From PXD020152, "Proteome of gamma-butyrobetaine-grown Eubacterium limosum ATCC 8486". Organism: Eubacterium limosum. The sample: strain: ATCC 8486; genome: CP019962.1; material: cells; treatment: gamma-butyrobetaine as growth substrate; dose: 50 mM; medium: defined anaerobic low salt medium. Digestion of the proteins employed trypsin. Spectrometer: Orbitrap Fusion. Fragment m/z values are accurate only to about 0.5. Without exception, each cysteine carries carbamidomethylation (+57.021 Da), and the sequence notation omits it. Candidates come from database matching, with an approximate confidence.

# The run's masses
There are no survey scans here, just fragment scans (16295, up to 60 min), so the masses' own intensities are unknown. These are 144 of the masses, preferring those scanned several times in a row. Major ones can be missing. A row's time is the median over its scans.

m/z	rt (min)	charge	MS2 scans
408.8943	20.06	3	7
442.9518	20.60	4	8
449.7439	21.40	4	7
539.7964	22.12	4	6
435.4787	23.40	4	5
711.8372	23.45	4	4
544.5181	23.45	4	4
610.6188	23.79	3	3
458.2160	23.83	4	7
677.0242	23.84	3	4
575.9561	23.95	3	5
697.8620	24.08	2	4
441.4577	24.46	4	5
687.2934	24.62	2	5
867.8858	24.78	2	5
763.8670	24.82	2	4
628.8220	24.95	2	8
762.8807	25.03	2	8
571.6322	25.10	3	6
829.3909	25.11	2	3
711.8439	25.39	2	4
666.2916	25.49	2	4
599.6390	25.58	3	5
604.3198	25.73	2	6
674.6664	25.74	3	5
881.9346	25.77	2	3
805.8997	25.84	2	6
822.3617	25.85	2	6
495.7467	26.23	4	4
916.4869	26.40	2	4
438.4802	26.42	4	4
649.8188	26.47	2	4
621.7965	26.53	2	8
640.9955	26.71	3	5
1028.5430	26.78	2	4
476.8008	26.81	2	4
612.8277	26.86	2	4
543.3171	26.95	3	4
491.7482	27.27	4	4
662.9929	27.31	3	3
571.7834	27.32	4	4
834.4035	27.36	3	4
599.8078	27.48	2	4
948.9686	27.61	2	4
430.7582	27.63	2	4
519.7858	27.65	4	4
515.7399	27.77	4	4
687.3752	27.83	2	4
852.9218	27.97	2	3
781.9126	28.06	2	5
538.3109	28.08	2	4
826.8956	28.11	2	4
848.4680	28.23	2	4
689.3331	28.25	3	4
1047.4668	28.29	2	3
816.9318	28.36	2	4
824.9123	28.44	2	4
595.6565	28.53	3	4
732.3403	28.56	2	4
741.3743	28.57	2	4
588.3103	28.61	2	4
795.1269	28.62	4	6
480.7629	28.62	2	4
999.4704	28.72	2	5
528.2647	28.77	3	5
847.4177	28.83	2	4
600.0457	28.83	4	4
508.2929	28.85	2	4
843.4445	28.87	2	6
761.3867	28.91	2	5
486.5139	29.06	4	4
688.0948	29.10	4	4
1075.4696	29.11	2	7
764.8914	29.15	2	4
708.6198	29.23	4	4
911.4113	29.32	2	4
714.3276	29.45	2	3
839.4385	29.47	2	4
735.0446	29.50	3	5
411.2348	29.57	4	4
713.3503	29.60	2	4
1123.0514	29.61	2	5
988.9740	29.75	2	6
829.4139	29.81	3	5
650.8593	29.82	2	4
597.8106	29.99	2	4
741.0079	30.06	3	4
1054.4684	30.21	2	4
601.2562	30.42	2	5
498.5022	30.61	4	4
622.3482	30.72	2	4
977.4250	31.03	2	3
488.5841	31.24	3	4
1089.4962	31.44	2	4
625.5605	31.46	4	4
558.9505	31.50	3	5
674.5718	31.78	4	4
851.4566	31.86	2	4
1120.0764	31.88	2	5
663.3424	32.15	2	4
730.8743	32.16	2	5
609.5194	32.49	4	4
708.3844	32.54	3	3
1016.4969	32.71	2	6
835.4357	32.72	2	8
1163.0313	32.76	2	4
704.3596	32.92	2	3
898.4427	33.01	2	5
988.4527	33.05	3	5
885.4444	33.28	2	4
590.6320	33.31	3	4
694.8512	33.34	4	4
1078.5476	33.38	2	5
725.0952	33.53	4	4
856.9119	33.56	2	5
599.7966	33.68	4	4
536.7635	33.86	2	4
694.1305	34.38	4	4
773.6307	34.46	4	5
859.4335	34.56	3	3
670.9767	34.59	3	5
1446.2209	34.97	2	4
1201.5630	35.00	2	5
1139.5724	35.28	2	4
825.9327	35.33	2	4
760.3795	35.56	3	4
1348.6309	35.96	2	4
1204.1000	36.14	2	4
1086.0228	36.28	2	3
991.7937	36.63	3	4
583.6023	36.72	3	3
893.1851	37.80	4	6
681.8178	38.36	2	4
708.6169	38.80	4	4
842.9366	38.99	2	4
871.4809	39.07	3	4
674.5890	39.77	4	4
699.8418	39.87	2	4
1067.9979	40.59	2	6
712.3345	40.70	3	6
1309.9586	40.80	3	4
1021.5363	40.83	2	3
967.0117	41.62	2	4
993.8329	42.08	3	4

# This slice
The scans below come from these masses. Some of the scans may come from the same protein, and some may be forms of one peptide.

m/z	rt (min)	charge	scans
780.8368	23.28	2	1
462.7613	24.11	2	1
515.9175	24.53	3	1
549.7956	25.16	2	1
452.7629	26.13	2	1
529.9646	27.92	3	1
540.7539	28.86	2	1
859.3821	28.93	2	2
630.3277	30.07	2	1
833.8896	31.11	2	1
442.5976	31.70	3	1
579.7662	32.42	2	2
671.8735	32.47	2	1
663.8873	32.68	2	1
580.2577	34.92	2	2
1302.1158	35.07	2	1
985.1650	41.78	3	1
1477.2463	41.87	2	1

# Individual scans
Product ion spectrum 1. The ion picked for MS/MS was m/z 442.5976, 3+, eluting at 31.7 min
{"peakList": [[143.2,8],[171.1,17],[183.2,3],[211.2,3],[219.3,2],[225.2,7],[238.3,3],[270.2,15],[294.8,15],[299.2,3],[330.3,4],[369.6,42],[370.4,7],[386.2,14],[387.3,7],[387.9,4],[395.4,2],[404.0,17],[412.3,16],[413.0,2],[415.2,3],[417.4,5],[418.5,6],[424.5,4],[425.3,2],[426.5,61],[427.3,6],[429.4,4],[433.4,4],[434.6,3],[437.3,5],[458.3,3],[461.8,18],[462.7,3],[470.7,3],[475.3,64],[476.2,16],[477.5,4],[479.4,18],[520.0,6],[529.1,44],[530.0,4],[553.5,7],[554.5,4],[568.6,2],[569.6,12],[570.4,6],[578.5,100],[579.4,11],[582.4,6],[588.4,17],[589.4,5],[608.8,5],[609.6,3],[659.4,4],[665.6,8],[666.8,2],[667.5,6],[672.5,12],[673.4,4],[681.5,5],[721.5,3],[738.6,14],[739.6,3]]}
Candidate: GLVVALNAIAEQK
Certainty: 99%
Identified fragments: 578.5: y11(2+), 475.3: y4, 426.5: b9(2+), 529.1: y10(2+), 369.6: b8(2+), 461.8: b10(2+), 479.4: y9(2+), 171.1: b2, 588.4: y5, 476.2: y4+i, 270.2: b3, 294.8: y5(2+), 738.6: b8, 386.2: y3-18, 569.6: y11-18(2+), 143.2: a2, 553.5: b6, 667.5: b7, 589.4: y5+i, 659.4: y6, 330.3: y6(2+), 739.6: b8+i

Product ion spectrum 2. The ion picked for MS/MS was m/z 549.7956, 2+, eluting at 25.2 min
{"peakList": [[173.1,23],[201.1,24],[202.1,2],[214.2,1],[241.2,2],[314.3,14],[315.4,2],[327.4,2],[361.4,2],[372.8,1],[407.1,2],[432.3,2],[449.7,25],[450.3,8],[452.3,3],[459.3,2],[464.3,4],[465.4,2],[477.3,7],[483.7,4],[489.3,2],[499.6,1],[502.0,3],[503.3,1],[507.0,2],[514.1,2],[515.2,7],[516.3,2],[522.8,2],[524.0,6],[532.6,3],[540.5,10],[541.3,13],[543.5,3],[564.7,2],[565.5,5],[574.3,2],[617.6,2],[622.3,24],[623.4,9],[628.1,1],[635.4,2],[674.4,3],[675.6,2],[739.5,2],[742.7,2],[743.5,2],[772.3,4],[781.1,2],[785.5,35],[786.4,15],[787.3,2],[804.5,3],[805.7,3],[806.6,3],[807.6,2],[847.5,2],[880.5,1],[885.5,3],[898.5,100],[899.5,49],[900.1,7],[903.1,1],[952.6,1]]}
Candidate: TVLYGTGPYK
Certainty: 99%
Identified fragments: 898.5: y8, 899.5: y8+i, 785.5: y7, 449.7: y8(2+), 622.3: y6, 201.1: b2, 173.1: a2, 786.4: y7+i, 314.3: b3, 540.5: precursor-18(2+), 623.4: y6+i, 477.3: b4, 565.5: y5, 464.3: y4, 674.4: b7-18, 635.4: b6, 459.3: b4-18, 465.4: y4+i, 675.6: b7-18+i

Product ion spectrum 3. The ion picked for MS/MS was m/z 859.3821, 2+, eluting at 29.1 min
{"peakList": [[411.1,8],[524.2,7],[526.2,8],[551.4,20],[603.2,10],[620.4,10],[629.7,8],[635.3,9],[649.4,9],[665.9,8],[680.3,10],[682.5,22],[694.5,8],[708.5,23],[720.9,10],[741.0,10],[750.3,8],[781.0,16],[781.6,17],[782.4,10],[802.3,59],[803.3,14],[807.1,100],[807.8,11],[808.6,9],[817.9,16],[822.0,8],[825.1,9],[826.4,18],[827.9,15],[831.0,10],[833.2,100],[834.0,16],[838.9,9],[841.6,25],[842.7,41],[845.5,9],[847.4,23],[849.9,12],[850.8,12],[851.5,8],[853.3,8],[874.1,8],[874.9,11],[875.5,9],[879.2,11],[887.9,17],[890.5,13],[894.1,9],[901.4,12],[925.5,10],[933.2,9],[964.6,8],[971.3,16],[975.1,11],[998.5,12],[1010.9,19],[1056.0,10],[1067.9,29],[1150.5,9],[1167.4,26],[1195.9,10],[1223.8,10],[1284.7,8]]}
Candidate: FMEDANTQVMEFQK
Certainty: 90%
Identified fragments: 1167.4: b10, 708.5: b6, 682.5: y5, 551.4: y4, 781.6: y6, 1195.9: y10, 680.3: a6, 1150.5: b10-17

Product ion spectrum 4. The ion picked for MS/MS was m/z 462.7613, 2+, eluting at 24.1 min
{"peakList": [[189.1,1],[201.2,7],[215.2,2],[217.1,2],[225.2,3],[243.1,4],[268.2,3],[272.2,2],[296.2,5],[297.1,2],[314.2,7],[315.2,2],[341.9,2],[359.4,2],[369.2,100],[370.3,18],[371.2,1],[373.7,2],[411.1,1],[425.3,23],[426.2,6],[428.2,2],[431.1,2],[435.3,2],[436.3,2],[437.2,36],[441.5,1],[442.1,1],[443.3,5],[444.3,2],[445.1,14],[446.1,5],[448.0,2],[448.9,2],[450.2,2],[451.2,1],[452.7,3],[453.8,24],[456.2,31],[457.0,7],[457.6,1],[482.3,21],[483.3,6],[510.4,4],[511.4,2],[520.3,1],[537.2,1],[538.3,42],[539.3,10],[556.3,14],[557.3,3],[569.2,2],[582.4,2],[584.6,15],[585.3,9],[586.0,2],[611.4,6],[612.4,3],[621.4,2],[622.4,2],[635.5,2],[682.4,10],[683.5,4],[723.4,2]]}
Candidate: ELAELPPR
Certainty: 99%
Identified fragments: 369.2: y3, 538.3: b5-18, 453.8: precursor-18(2+), 425.3: b4-18, 482.3: y4, 370.3: y3+i, 556.3: b5, 682.4: y6, 539.3: b5-18+i, 314.2: b3, 483.3: y4+i, 426.2: b4-18+i, 611.4: y5, 296.2: b3-18, 443.3: b4, 683.5: y6+i, 243.1: b2, 557.3: b5+i, 225.2: b2-18, 341.9: y6(2+), 444.3: b4+i

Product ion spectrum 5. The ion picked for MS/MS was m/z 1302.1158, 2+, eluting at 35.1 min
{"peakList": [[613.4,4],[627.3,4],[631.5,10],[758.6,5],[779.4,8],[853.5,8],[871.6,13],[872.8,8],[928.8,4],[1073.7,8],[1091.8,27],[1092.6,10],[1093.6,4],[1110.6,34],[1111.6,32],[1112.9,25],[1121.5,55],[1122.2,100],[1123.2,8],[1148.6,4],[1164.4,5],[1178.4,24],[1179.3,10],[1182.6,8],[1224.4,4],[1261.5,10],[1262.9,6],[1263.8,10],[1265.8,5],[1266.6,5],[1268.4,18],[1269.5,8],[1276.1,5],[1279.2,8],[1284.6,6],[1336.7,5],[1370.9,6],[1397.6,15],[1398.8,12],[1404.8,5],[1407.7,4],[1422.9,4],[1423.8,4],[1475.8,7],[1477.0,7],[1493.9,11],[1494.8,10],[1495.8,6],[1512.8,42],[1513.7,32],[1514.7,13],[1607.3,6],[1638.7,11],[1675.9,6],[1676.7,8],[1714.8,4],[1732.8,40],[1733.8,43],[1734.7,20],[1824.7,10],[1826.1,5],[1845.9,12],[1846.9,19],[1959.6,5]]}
Candidate: TFLPEGLIGYN[Deamidated]ESAPAYEYNPEK
Certainty: 98%
Identified fragments: 1121.5: y20(2+), 1733.8: y15+i, 1512.8: y13, 1732.8: y15, 1110.6: y9, 1513.7: y13+i, 1091.8: b10, 1178.4: y21(2+), 1268.4: y11, 1397.6: y12, 871.6: b8, 1845.9: y16, 1398.8: y12+i, 1493.9: b14, 1824.7: b17, 1092.6: b10+i, 1494.8: b14+i, 1073.7: b10-18, 779.4: y6, 1269.5: y11+i, 853.5: b8-18, 1475.8: b14-18, 1477.0: b14-18+i, 1675.9: y14, 758.6: b7, 1404.8: b13-18, 1714.8: y15-18, 1422.9: b13, 928.8: b9, 1423.8: b13+i, 627.3: b6-18

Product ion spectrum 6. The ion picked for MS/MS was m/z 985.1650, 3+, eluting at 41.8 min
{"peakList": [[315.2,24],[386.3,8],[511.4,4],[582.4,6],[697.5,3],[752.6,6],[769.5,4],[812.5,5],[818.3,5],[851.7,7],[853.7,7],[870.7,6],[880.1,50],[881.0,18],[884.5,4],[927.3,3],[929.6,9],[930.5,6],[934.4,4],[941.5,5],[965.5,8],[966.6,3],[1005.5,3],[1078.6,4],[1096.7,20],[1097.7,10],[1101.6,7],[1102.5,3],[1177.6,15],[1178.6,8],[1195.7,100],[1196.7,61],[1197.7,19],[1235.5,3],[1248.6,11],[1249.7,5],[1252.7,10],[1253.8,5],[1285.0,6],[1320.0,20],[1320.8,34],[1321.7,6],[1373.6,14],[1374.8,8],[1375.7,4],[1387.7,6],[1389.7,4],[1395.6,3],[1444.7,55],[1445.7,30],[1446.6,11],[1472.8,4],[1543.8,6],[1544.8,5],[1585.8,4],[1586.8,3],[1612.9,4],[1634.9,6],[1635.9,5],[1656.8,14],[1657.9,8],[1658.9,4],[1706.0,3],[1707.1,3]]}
Candidate: EAGVEGLLDVLVGPTAIAFCEDDPVAPAK
Certainty: 99%
Identified fragments: 1195.7: b12, 1196.7: b12+i, 880.1: y17(2+), 315.2: y3, 1096.7: b11, 1320.0: b26(2+), 1177.6: b23-18(2+) or b12-18, 1248.6: y11, 1097.7: b11+i, 1252.7: b13, 929.6: y18(2+), 386.3: y4, 965.5: b10-18, 1101.6: y10, 853.7: b18(2+), 851.7: y16(2+), 582.4: y6, 1634.9: b17, 818.3: b17(2+), 1253.8: b13+i, 812.5: y8, 1635.9: b17+i, 1249.7: y11+i, 941.5: y9, 769.5: b8, 884.5: b9, 1078.6: b11-18, 1706.0: b18, 1707.1: b18+i, 1102.5: y10+i, 966.6: b10-18+i, 697.5: y7, 927.3: b19(2+)

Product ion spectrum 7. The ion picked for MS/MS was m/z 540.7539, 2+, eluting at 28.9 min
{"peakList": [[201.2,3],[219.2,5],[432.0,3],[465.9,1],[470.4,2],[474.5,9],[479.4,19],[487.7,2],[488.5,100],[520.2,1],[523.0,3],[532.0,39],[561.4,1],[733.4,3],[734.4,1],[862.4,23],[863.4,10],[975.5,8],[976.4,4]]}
Candidate: FHFETAELS
Certainty: 99%
Identified fragments: 488.5: b8(2+), 532.0: precursor-18(2+), 862.4: b7, 479.4: b8-18(2+), 863.4: b7+i, 975.5: b8, 219.2: y2, 976.4: b8+i, 733.4: b6, 201.2: y2-18, 432.0: b7(2+), 734.4: b6+i

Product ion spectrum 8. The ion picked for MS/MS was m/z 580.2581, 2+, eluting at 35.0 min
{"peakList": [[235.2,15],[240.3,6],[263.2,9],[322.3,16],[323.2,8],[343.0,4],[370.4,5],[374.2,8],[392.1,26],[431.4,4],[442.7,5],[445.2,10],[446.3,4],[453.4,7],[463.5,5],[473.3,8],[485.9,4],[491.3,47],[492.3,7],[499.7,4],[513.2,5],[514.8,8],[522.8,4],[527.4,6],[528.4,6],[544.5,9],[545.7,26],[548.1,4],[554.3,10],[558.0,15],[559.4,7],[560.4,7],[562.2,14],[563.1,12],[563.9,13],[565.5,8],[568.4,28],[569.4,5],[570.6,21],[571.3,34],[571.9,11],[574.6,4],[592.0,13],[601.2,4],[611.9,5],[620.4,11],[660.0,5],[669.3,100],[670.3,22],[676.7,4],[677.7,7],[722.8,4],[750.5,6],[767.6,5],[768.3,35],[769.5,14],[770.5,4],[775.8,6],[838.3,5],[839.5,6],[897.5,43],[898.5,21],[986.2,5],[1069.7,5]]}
Candidate: N[Deamidated]FEVTDMFR
Certainty: 99%
Identified fragments: 669.3: y5, 491.3: b4, 897.5: y7, 768.3: y6, 571.3: precursor-18(2+), 568.4: y4, 392.1: b3, 670.3: y5+i, 898.5: y7+i, 322.3: y2, 235.2: a2, 769.5: y6+i, 263.2: b2, 473.3: b4-18, 374.2: b3-18, 492.3: b4+i, 453.4: y3, 750.5: y6-18, 838.3: b7, 569.4: y4+i, 522.8: y8(2+)

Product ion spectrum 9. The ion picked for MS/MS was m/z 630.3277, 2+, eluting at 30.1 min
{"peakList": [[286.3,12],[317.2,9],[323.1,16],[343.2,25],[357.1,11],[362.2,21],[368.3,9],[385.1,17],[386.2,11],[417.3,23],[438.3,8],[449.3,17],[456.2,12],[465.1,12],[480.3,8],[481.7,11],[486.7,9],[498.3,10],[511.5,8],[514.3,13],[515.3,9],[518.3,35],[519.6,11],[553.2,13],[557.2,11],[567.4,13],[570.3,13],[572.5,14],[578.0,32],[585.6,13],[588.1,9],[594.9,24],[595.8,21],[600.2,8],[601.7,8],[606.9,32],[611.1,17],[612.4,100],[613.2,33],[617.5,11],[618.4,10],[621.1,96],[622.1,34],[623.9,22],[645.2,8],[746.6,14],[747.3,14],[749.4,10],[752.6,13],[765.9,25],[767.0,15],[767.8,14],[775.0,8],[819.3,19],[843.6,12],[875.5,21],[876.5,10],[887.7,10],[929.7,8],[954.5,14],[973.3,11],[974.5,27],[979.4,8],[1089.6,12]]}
Candidate: GLN[Deamidated]VEEVTELR
Certainty: 98%
Identified fragments: 621.1: precursor-18(2+), 518.3: y4, 974.5: y8, 417.3: y3, 875.5: y7, 385.1: b4, 954.5: b9-18, 746.6: y6, 514.3: b5, 1089.6: y9, 286.3: b3, 617.5: y5, 876.5: y7+i, 368.3: b4-17, 438.3: y7(2+), 601.7: y10(2+)

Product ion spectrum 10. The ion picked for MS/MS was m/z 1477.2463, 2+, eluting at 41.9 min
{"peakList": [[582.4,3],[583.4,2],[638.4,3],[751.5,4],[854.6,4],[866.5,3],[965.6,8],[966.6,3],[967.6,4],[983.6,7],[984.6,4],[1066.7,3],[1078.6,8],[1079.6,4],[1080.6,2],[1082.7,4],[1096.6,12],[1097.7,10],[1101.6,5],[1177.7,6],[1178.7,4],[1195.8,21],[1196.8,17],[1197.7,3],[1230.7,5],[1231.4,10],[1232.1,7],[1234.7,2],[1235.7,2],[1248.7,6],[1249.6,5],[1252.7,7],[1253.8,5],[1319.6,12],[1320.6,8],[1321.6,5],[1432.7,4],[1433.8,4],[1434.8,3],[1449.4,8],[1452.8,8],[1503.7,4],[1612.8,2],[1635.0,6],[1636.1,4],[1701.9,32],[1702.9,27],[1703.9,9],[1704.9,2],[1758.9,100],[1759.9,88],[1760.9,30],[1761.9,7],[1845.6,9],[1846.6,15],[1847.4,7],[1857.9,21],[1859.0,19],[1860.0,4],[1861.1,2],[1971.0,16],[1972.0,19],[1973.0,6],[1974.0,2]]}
Same neutral mass as scan 6, at another charge and at about the same time. Recurring here: that scan's b11, b12, b13, b17, y6, y10 and y11.
Candidate: EAGVEGLLDVLVGPTAIAFCEDDPVAPAK
Certainty: 90%
Identified fragments: 1758.9: y17, 1759.9: y17+i, 1701.9: y16, 1702.9: y16+i, 1857.9: y18, 1195.8: b12, 1972.0: y19+i, 1859.0: y18+i, 1196.8: b12+i, 1971.0: y19, 1319.6: y12, 1096.6: b11, 1078.6: b11-18, 1320.6: y12+i, 965.6: b10-18, 983.6: b10, 1252.7: b13, 1177.7: b12-18, 1248.7: y11, 1635.0: b17, 1253.8: b13+i, 1101.6: y10, 1230.7: y11-18, 1249.6: y11+i, 1503.7: y14, 1432.7: y13, 984.6: b10+i, 1636.1: b17+i, 751.5: b8-18, 1433.8: y13+i, 638.4: b7-18, 582.4: y6, 866.5: b9-18, 1235.7: b13-17

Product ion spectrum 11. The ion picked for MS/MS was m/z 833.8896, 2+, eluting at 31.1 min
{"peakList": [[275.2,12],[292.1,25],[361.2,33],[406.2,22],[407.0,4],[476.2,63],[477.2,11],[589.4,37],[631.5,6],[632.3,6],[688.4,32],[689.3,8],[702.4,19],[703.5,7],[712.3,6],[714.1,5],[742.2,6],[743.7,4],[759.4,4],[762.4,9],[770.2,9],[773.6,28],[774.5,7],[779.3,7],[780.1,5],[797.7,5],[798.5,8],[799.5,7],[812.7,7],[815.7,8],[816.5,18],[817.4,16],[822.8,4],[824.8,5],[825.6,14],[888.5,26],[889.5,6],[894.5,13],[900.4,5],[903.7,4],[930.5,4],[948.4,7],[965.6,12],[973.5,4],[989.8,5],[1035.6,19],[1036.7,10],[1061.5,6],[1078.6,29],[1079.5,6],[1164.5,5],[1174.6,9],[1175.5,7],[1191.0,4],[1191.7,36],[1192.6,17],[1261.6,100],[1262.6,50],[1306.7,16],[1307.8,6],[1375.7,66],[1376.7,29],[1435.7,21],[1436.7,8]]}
Candidate: YQNPEFDALLN[Deamidated]EGR
Certainty: 98%
Identified fragments: 1261.6: y11, 1375.7: y12, 476.2: y4, 1262.6: y11+i, 589.4: y5, 1191.7: b10, 361.2: y3, 688.4: y12(2+), 1078.6: b9, 1376.7: y12+i, 773.6: y7, 888.5: y8, 292.1: b2, 406.2: b3, 1435.7: b12, 702.4: y6, 1035.6: y9, 1192.6: b10+i, 1306.7: b11, 894.5: b7, 275.2: b2-17, 965.6: b8, 477.2: y4+i, 1036.7: y9+i, 762.4: b6-17, 1174.6: b10-17, 1436.7: b12+i, 703.5: y6+i, 779.3: b6, 948.4: b8-17, 774.5: y7+i, 1175.5: b10-17+i, 1079.5: b9+i, 889.5: y8+i, 1307.8: b11+i, 1061.5: b9-17, 632.3: b5, 631.5: y11(2+), 1164.5: y10

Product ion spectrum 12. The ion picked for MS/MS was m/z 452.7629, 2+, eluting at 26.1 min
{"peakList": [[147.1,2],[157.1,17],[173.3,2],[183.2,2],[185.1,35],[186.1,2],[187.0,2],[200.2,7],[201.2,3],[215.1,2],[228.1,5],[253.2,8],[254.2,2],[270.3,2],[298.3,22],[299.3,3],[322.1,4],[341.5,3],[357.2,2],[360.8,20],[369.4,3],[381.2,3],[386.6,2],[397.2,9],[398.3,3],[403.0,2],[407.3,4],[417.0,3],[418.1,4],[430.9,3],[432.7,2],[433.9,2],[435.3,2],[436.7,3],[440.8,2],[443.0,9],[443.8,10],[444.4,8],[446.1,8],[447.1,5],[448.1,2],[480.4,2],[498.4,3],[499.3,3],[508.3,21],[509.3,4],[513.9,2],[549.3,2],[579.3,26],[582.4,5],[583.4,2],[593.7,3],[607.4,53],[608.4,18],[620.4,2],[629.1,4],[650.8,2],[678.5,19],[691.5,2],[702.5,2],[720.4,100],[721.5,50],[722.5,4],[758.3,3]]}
Candidate: ALIVTMEK
Certainty: 99%
Identified fragments: 720.4: y6, 607.4: y5, 721.5: y6+i, 185.1: b2, 298.3: b3, 508.3: y4, 360.8: y6(2+), 608.4: y5+i, 157.1: a2, 443.8: precursor-18(2+), 397.2: b4, 509.3: y4+i, 407.3: y3, 369.4: a4, 498.4: b5, 398.3: b4+i, 480.4: b5-18

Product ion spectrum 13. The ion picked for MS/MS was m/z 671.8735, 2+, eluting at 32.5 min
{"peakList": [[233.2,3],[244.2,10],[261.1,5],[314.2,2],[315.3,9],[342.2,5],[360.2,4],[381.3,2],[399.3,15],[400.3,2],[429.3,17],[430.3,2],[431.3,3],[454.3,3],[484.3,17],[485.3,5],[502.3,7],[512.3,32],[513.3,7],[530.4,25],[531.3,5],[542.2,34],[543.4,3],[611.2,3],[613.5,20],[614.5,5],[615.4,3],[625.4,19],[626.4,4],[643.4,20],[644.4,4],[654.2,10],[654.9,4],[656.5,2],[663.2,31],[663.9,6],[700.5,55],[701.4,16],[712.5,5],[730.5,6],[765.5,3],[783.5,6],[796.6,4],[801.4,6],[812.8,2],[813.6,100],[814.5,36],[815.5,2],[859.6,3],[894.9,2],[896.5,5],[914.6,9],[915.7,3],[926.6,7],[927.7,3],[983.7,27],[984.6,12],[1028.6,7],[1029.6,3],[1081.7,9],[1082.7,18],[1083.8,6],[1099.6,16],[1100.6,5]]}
Candidate: EMVGILSAINAPK
Certainty: 99%
Identified fragments: 813.6: y8, 700.5: y7, 814.5: y8+i, 542.2: y11(2+), 512.3: b5-18, 663.2: precursor-18(2+), 983.7: y10, 530.4: b5, 643.4: b6, 613.5: y6, 625.4: b6-18, 1082.7: y11, 429.3: y4, 1099.6: b11, 701.4: y7+i, 399.3: b4-18, 984.6: y10+i, 244.2: y2, 315.3: y3, 914.6: b9, 1081.7: b11-18, 1028.6: b10, 502.3: a5, 926.6: y9, 801.4: b8, 730.5: b7, 783.5: b8-18, 1083.8: y11+i, 1100.6: b11+i, 342.2: b3-18, 896.5: b9-18, 614.5: y6+i, 531.3: b5+i, 712.5: b7-18, 261.1: b2, 796.6: y8-17, 360.2: b3, 626.4: b6-18+i, 644.4: b6+i, 927.7: y9+i, 1029.6: b10+i, 233.2: a2, 915.7: b9+i, 400.3: b4-18+i, 430.3: y4+i

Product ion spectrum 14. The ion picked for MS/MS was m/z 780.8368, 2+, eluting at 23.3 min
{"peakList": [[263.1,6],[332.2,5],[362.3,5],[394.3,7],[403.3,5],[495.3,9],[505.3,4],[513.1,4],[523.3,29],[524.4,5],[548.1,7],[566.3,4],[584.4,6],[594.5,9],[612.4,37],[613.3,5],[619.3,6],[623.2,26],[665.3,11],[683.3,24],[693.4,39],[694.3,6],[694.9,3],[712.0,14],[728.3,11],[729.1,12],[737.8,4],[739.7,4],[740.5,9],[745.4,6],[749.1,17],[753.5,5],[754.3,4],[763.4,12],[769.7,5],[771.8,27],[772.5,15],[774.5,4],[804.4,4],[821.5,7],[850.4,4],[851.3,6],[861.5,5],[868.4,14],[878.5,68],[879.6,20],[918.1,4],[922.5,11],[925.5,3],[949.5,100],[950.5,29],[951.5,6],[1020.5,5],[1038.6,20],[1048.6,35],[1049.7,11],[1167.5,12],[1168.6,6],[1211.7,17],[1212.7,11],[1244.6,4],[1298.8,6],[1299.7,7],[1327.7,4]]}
Candidate: M[Oxidation]DSYVAGQGIECSK
Certainty: 99%
Identified fragments: 949.5: y9, 878.5: y8, 693.4: y6, 612.4: b5, 1048.6: y10, 523.3: y4, 950.5: y9+i, 771.8: precursor-18(2+), 683.3: b6, 1038.6: b10, 879.6: y8+i, 1211.7: y11, 868.4: b8, 1167.5: b11, 665.3: b6-18, 1049.7: y10+i, 1212.7: y11+i, 495.3: b4-18, 740.5: b7, 821.5: y7, 1299.7: a12, 394.3: y3, 584.4: a5, 694.3: y6+i, 851.3: b8-17, 619.3: y5-17, 1298.8: y12, 263.1: b2, 1168.6: b11+i, 613.3: b5+i, 524.4: y4+i, 861.5: y8-17, 1020.5: b10-18, 332.2: b3-18, 513.1: b4, 505.3: y4-18, 804.4: y7-17, 1327.7: b12, 850.4: b8-18, 925.5: b9

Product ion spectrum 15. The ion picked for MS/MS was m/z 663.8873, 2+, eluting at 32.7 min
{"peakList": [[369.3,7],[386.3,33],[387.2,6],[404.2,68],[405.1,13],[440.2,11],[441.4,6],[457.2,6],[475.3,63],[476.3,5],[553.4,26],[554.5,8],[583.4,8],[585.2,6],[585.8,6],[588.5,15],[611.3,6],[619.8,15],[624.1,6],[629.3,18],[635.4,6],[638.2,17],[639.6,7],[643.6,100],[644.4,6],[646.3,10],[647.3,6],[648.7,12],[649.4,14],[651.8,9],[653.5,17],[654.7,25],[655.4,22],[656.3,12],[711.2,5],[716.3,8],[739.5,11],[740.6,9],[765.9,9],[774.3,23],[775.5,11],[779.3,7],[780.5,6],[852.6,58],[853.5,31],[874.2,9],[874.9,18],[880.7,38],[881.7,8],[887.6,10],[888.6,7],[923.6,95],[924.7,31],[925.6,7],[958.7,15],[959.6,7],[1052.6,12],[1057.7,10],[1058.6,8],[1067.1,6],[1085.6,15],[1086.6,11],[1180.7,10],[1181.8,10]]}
Compared with scan 1, this peptide measures about 0.99 Da heavier. Recurring here: that scan's b6, y4 and y5.
Candidate: GLVVALN[Deamidated]AIAEQK
Certainty: 95%
Identified fragments: 923.6: b10, 404.2: y3, 475.3: y4, 852.6: b9, 386.3: y3-18, 924.7: b10+i, 853.5: b9+i, 553.4: b6, 774.3: y7, 588.5: y5, 405.1: y3+i, 1052.6: b11, 739.5: b8, 440.2: b5, 887.6: y8, 1180.7: b12, 1057.7: y10, 554.5: b6+i, 1058.6: y10+i, 888.6: y8+i, 369.3: b4, 635.4: y12(2+), 457.2: y4-18, 476.3: y4+i

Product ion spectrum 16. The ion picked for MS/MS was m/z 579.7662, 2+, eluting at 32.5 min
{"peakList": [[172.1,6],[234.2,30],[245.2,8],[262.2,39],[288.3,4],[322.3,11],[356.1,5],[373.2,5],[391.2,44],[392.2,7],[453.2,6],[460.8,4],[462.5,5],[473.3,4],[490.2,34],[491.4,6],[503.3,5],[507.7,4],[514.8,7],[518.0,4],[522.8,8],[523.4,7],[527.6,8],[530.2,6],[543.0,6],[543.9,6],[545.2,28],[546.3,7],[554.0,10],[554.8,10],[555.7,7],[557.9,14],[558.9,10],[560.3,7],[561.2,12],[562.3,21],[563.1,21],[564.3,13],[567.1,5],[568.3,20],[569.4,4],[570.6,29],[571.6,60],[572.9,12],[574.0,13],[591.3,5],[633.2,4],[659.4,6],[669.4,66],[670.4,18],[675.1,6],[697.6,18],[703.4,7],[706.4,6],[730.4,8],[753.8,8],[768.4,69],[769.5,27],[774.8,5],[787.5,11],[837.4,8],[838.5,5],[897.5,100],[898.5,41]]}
Against scan 8, the neutral mass is about 0.98 Da lighter. The peaks in common include that scan's y2, y3, y4, y5, y6, y7 and y8(2+).
Candidate: NFEVTDMFR
Certainty: 99%
Identified fragments: 897.5: y7, 768.4: y6, 669.4: y5, 391.2: b3, 898.5: y7+i, 262.2: b2, 490.2: b4, 234.2: a2, 769.5: y6+i, 568.3: y4, 670.4: y5+i, 322.3: y2, 837.4: b7, 245.2: b2-17, 522.8: y8(2+), 392.2: b3+i, 706.4: b6, 453.2: y3, 373.2: b3-18, 838.5: b7+i, 591.3: b5, 473.3: b4-17, 569.4: y4+i

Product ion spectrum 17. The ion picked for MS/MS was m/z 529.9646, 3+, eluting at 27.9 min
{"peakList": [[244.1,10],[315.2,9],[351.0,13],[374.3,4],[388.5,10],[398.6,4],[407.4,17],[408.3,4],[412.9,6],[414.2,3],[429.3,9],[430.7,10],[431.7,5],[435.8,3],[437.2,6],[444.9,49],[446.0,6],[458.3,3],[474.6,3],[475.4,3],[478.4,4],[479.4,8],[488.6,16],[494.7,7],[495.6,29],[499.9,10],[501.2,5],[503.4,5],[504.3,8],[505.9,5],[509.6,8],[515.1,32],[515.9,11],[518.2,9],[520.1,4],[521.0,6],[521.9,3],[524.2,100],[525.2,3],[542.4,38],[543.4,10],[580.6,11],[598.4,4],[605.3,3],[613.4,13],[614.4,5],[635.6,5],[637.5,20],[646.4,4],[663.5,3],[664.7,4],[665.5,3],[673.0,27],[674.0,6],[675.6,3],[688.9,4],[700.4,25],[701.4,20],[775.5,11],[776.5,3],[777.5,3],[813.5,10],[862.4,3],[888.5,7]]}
Against scan 13, this peptide measures about 245.14 Da heavier. Shared peaks include scan 13's y2, y3, y4, y6, y7 and y8. Moved by the same mass: that scan's b3 to 605.3 (b5 here), b5 to 775.5 (b7 here), b6 to 888.5 (b8 here).
Candidate: TKEM[Oxidation]VGILSAINAPK
Certainty: 99%
Identified fragments: 444.9: b8(2+), 542.4: y5, 515.1: b10-18(2+), 673.0: b13(2+), 700.4: y7, 637.5: b12(2+), 407.4: y8(2+), 488.6: b9(2+), 613.4: y6, 351.0: y7(2+), 580.6: b11(2+), 775.5: b7, 244.1: y2, 813.5: y8, 388.5: b7(2+), 543.4: y5+i, 429.3: y4, 315.2: y3, 888.5: b8, 614.4: y6+i, 776.5: b7+i, 605.3: b5

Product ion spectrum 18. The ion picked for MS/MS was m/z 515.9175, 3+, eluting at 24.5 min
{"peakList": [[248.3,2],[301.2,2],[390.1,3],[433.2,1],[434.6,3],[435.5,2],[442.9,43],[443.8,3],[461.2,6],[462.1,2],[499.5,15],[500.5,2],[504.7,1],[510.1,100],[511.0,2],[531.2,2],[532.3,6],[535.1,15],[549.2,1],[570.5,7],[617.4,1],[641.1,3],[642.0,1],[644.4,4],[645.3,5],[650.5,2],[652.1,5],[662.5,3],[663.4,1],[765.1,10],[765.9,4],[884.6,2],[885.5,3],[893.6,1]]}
Candidate: QDYAAIPICHETK
Certainty: 99%
Identified fragments: 510.1: precursor-18(3+), 442.9: y7(2+), 499.5: y8(2+), 535.1: y9(2+), 570.5: y10(2+), 532.3: b5-17, 461.2: b4-17, 652.1: y11(2+), 644.4: b6-18, 662.5: b6, 462.1: b4-17+i, 884.6: y7, 663.4: b6+i

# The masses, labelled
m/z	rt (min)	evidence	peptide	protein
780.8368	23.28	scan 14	M[Oxidation]DSYVAGQGIECSK	ABC transporter substrate-binding protein (A0AAC9QVZ9)
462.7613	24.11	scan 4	ELAELPPR	rplJ
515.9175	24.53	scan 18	QDYAAIPICHETK	ABC transporter substrate-binding protein (A0AAC9QVZ9)
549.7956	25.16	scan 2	TVLYGTGPYK	ABC transporter substrate-binding protein (A0AAC9QVZ9)
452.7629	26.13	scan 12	ALIVTMEK	rplD
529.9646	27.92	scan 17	TKEM[Oxidation]VGILSAINAPK	rplD
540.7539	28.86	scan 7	FHFETAELS	ABC transporter substrate-binding protein (A0AAC9QVZ9)
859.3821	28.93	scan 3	FMEDANTQVMEFQK	ABC transporter substrate-binding protein (A0AAC9QVZ9)
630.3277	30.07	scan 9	GLN[Deamidated]VEEVTELR	rplJ
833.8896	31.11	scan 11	YQNPEFDALLN[Deamidated]EGR	ABC transporter substrate-binding protein (A0AAC9QVZ9)
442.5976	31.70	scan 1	GLVVALNAIAEQK	rplJ
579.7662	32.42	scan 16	NFEVTDMFR	ABC transporter substrate-binding protein (A0AAC9QVZ9)
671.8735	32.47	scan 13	EMVGILSAINAPK	rplD
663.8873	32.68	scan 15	GLVVALN[Deamidated]AIAEQK	rplJ
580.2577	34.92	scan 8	N[Deamidated]FEVTDMFR	ABC transporter substrate-binding protein (A0AAC9QVZ9)
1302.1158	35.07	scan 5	TFLPEGLIGYN[Deamidated]ESAPAYEYNPEK	ABC transporter substrate-binding protein (A0AAC9QVZ9)
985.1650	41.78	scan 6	EAGVEGLLDVLVGPTAIAFCEDDPVAPAK	rplJ
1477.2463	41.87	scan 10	EAGVEGLLDVLVGPTAIAFCEDDPVAPAK	rplJ

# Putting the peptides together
- Scans 1, 4, 6, 9, 10 and 15: 4 peptides of Large ribosomal subunit protein uL10 (rplJ, A0AAC9W2W3). These scans cover residues 31-41, 65-93, 124-131 and 159-171 of its 175 residues.
- Scans 2, 3, 5, 7, 8, 11, 14, 16 and 18: 8 peptides of ABC transporter substrate-binding protein (B2M23_13675, A0AAC9QVZ9). These scans cover residues 202-225, 243-256, 332-354, 452-465, 487-499 and 509-526 of its 526 residues.
- Scans 12, 13 and 17: 3 peptides of Large ribosomal subunit protein uL4 (rplD, A0AAC9W202). These scans cover residues 136-158 of its 206 residues.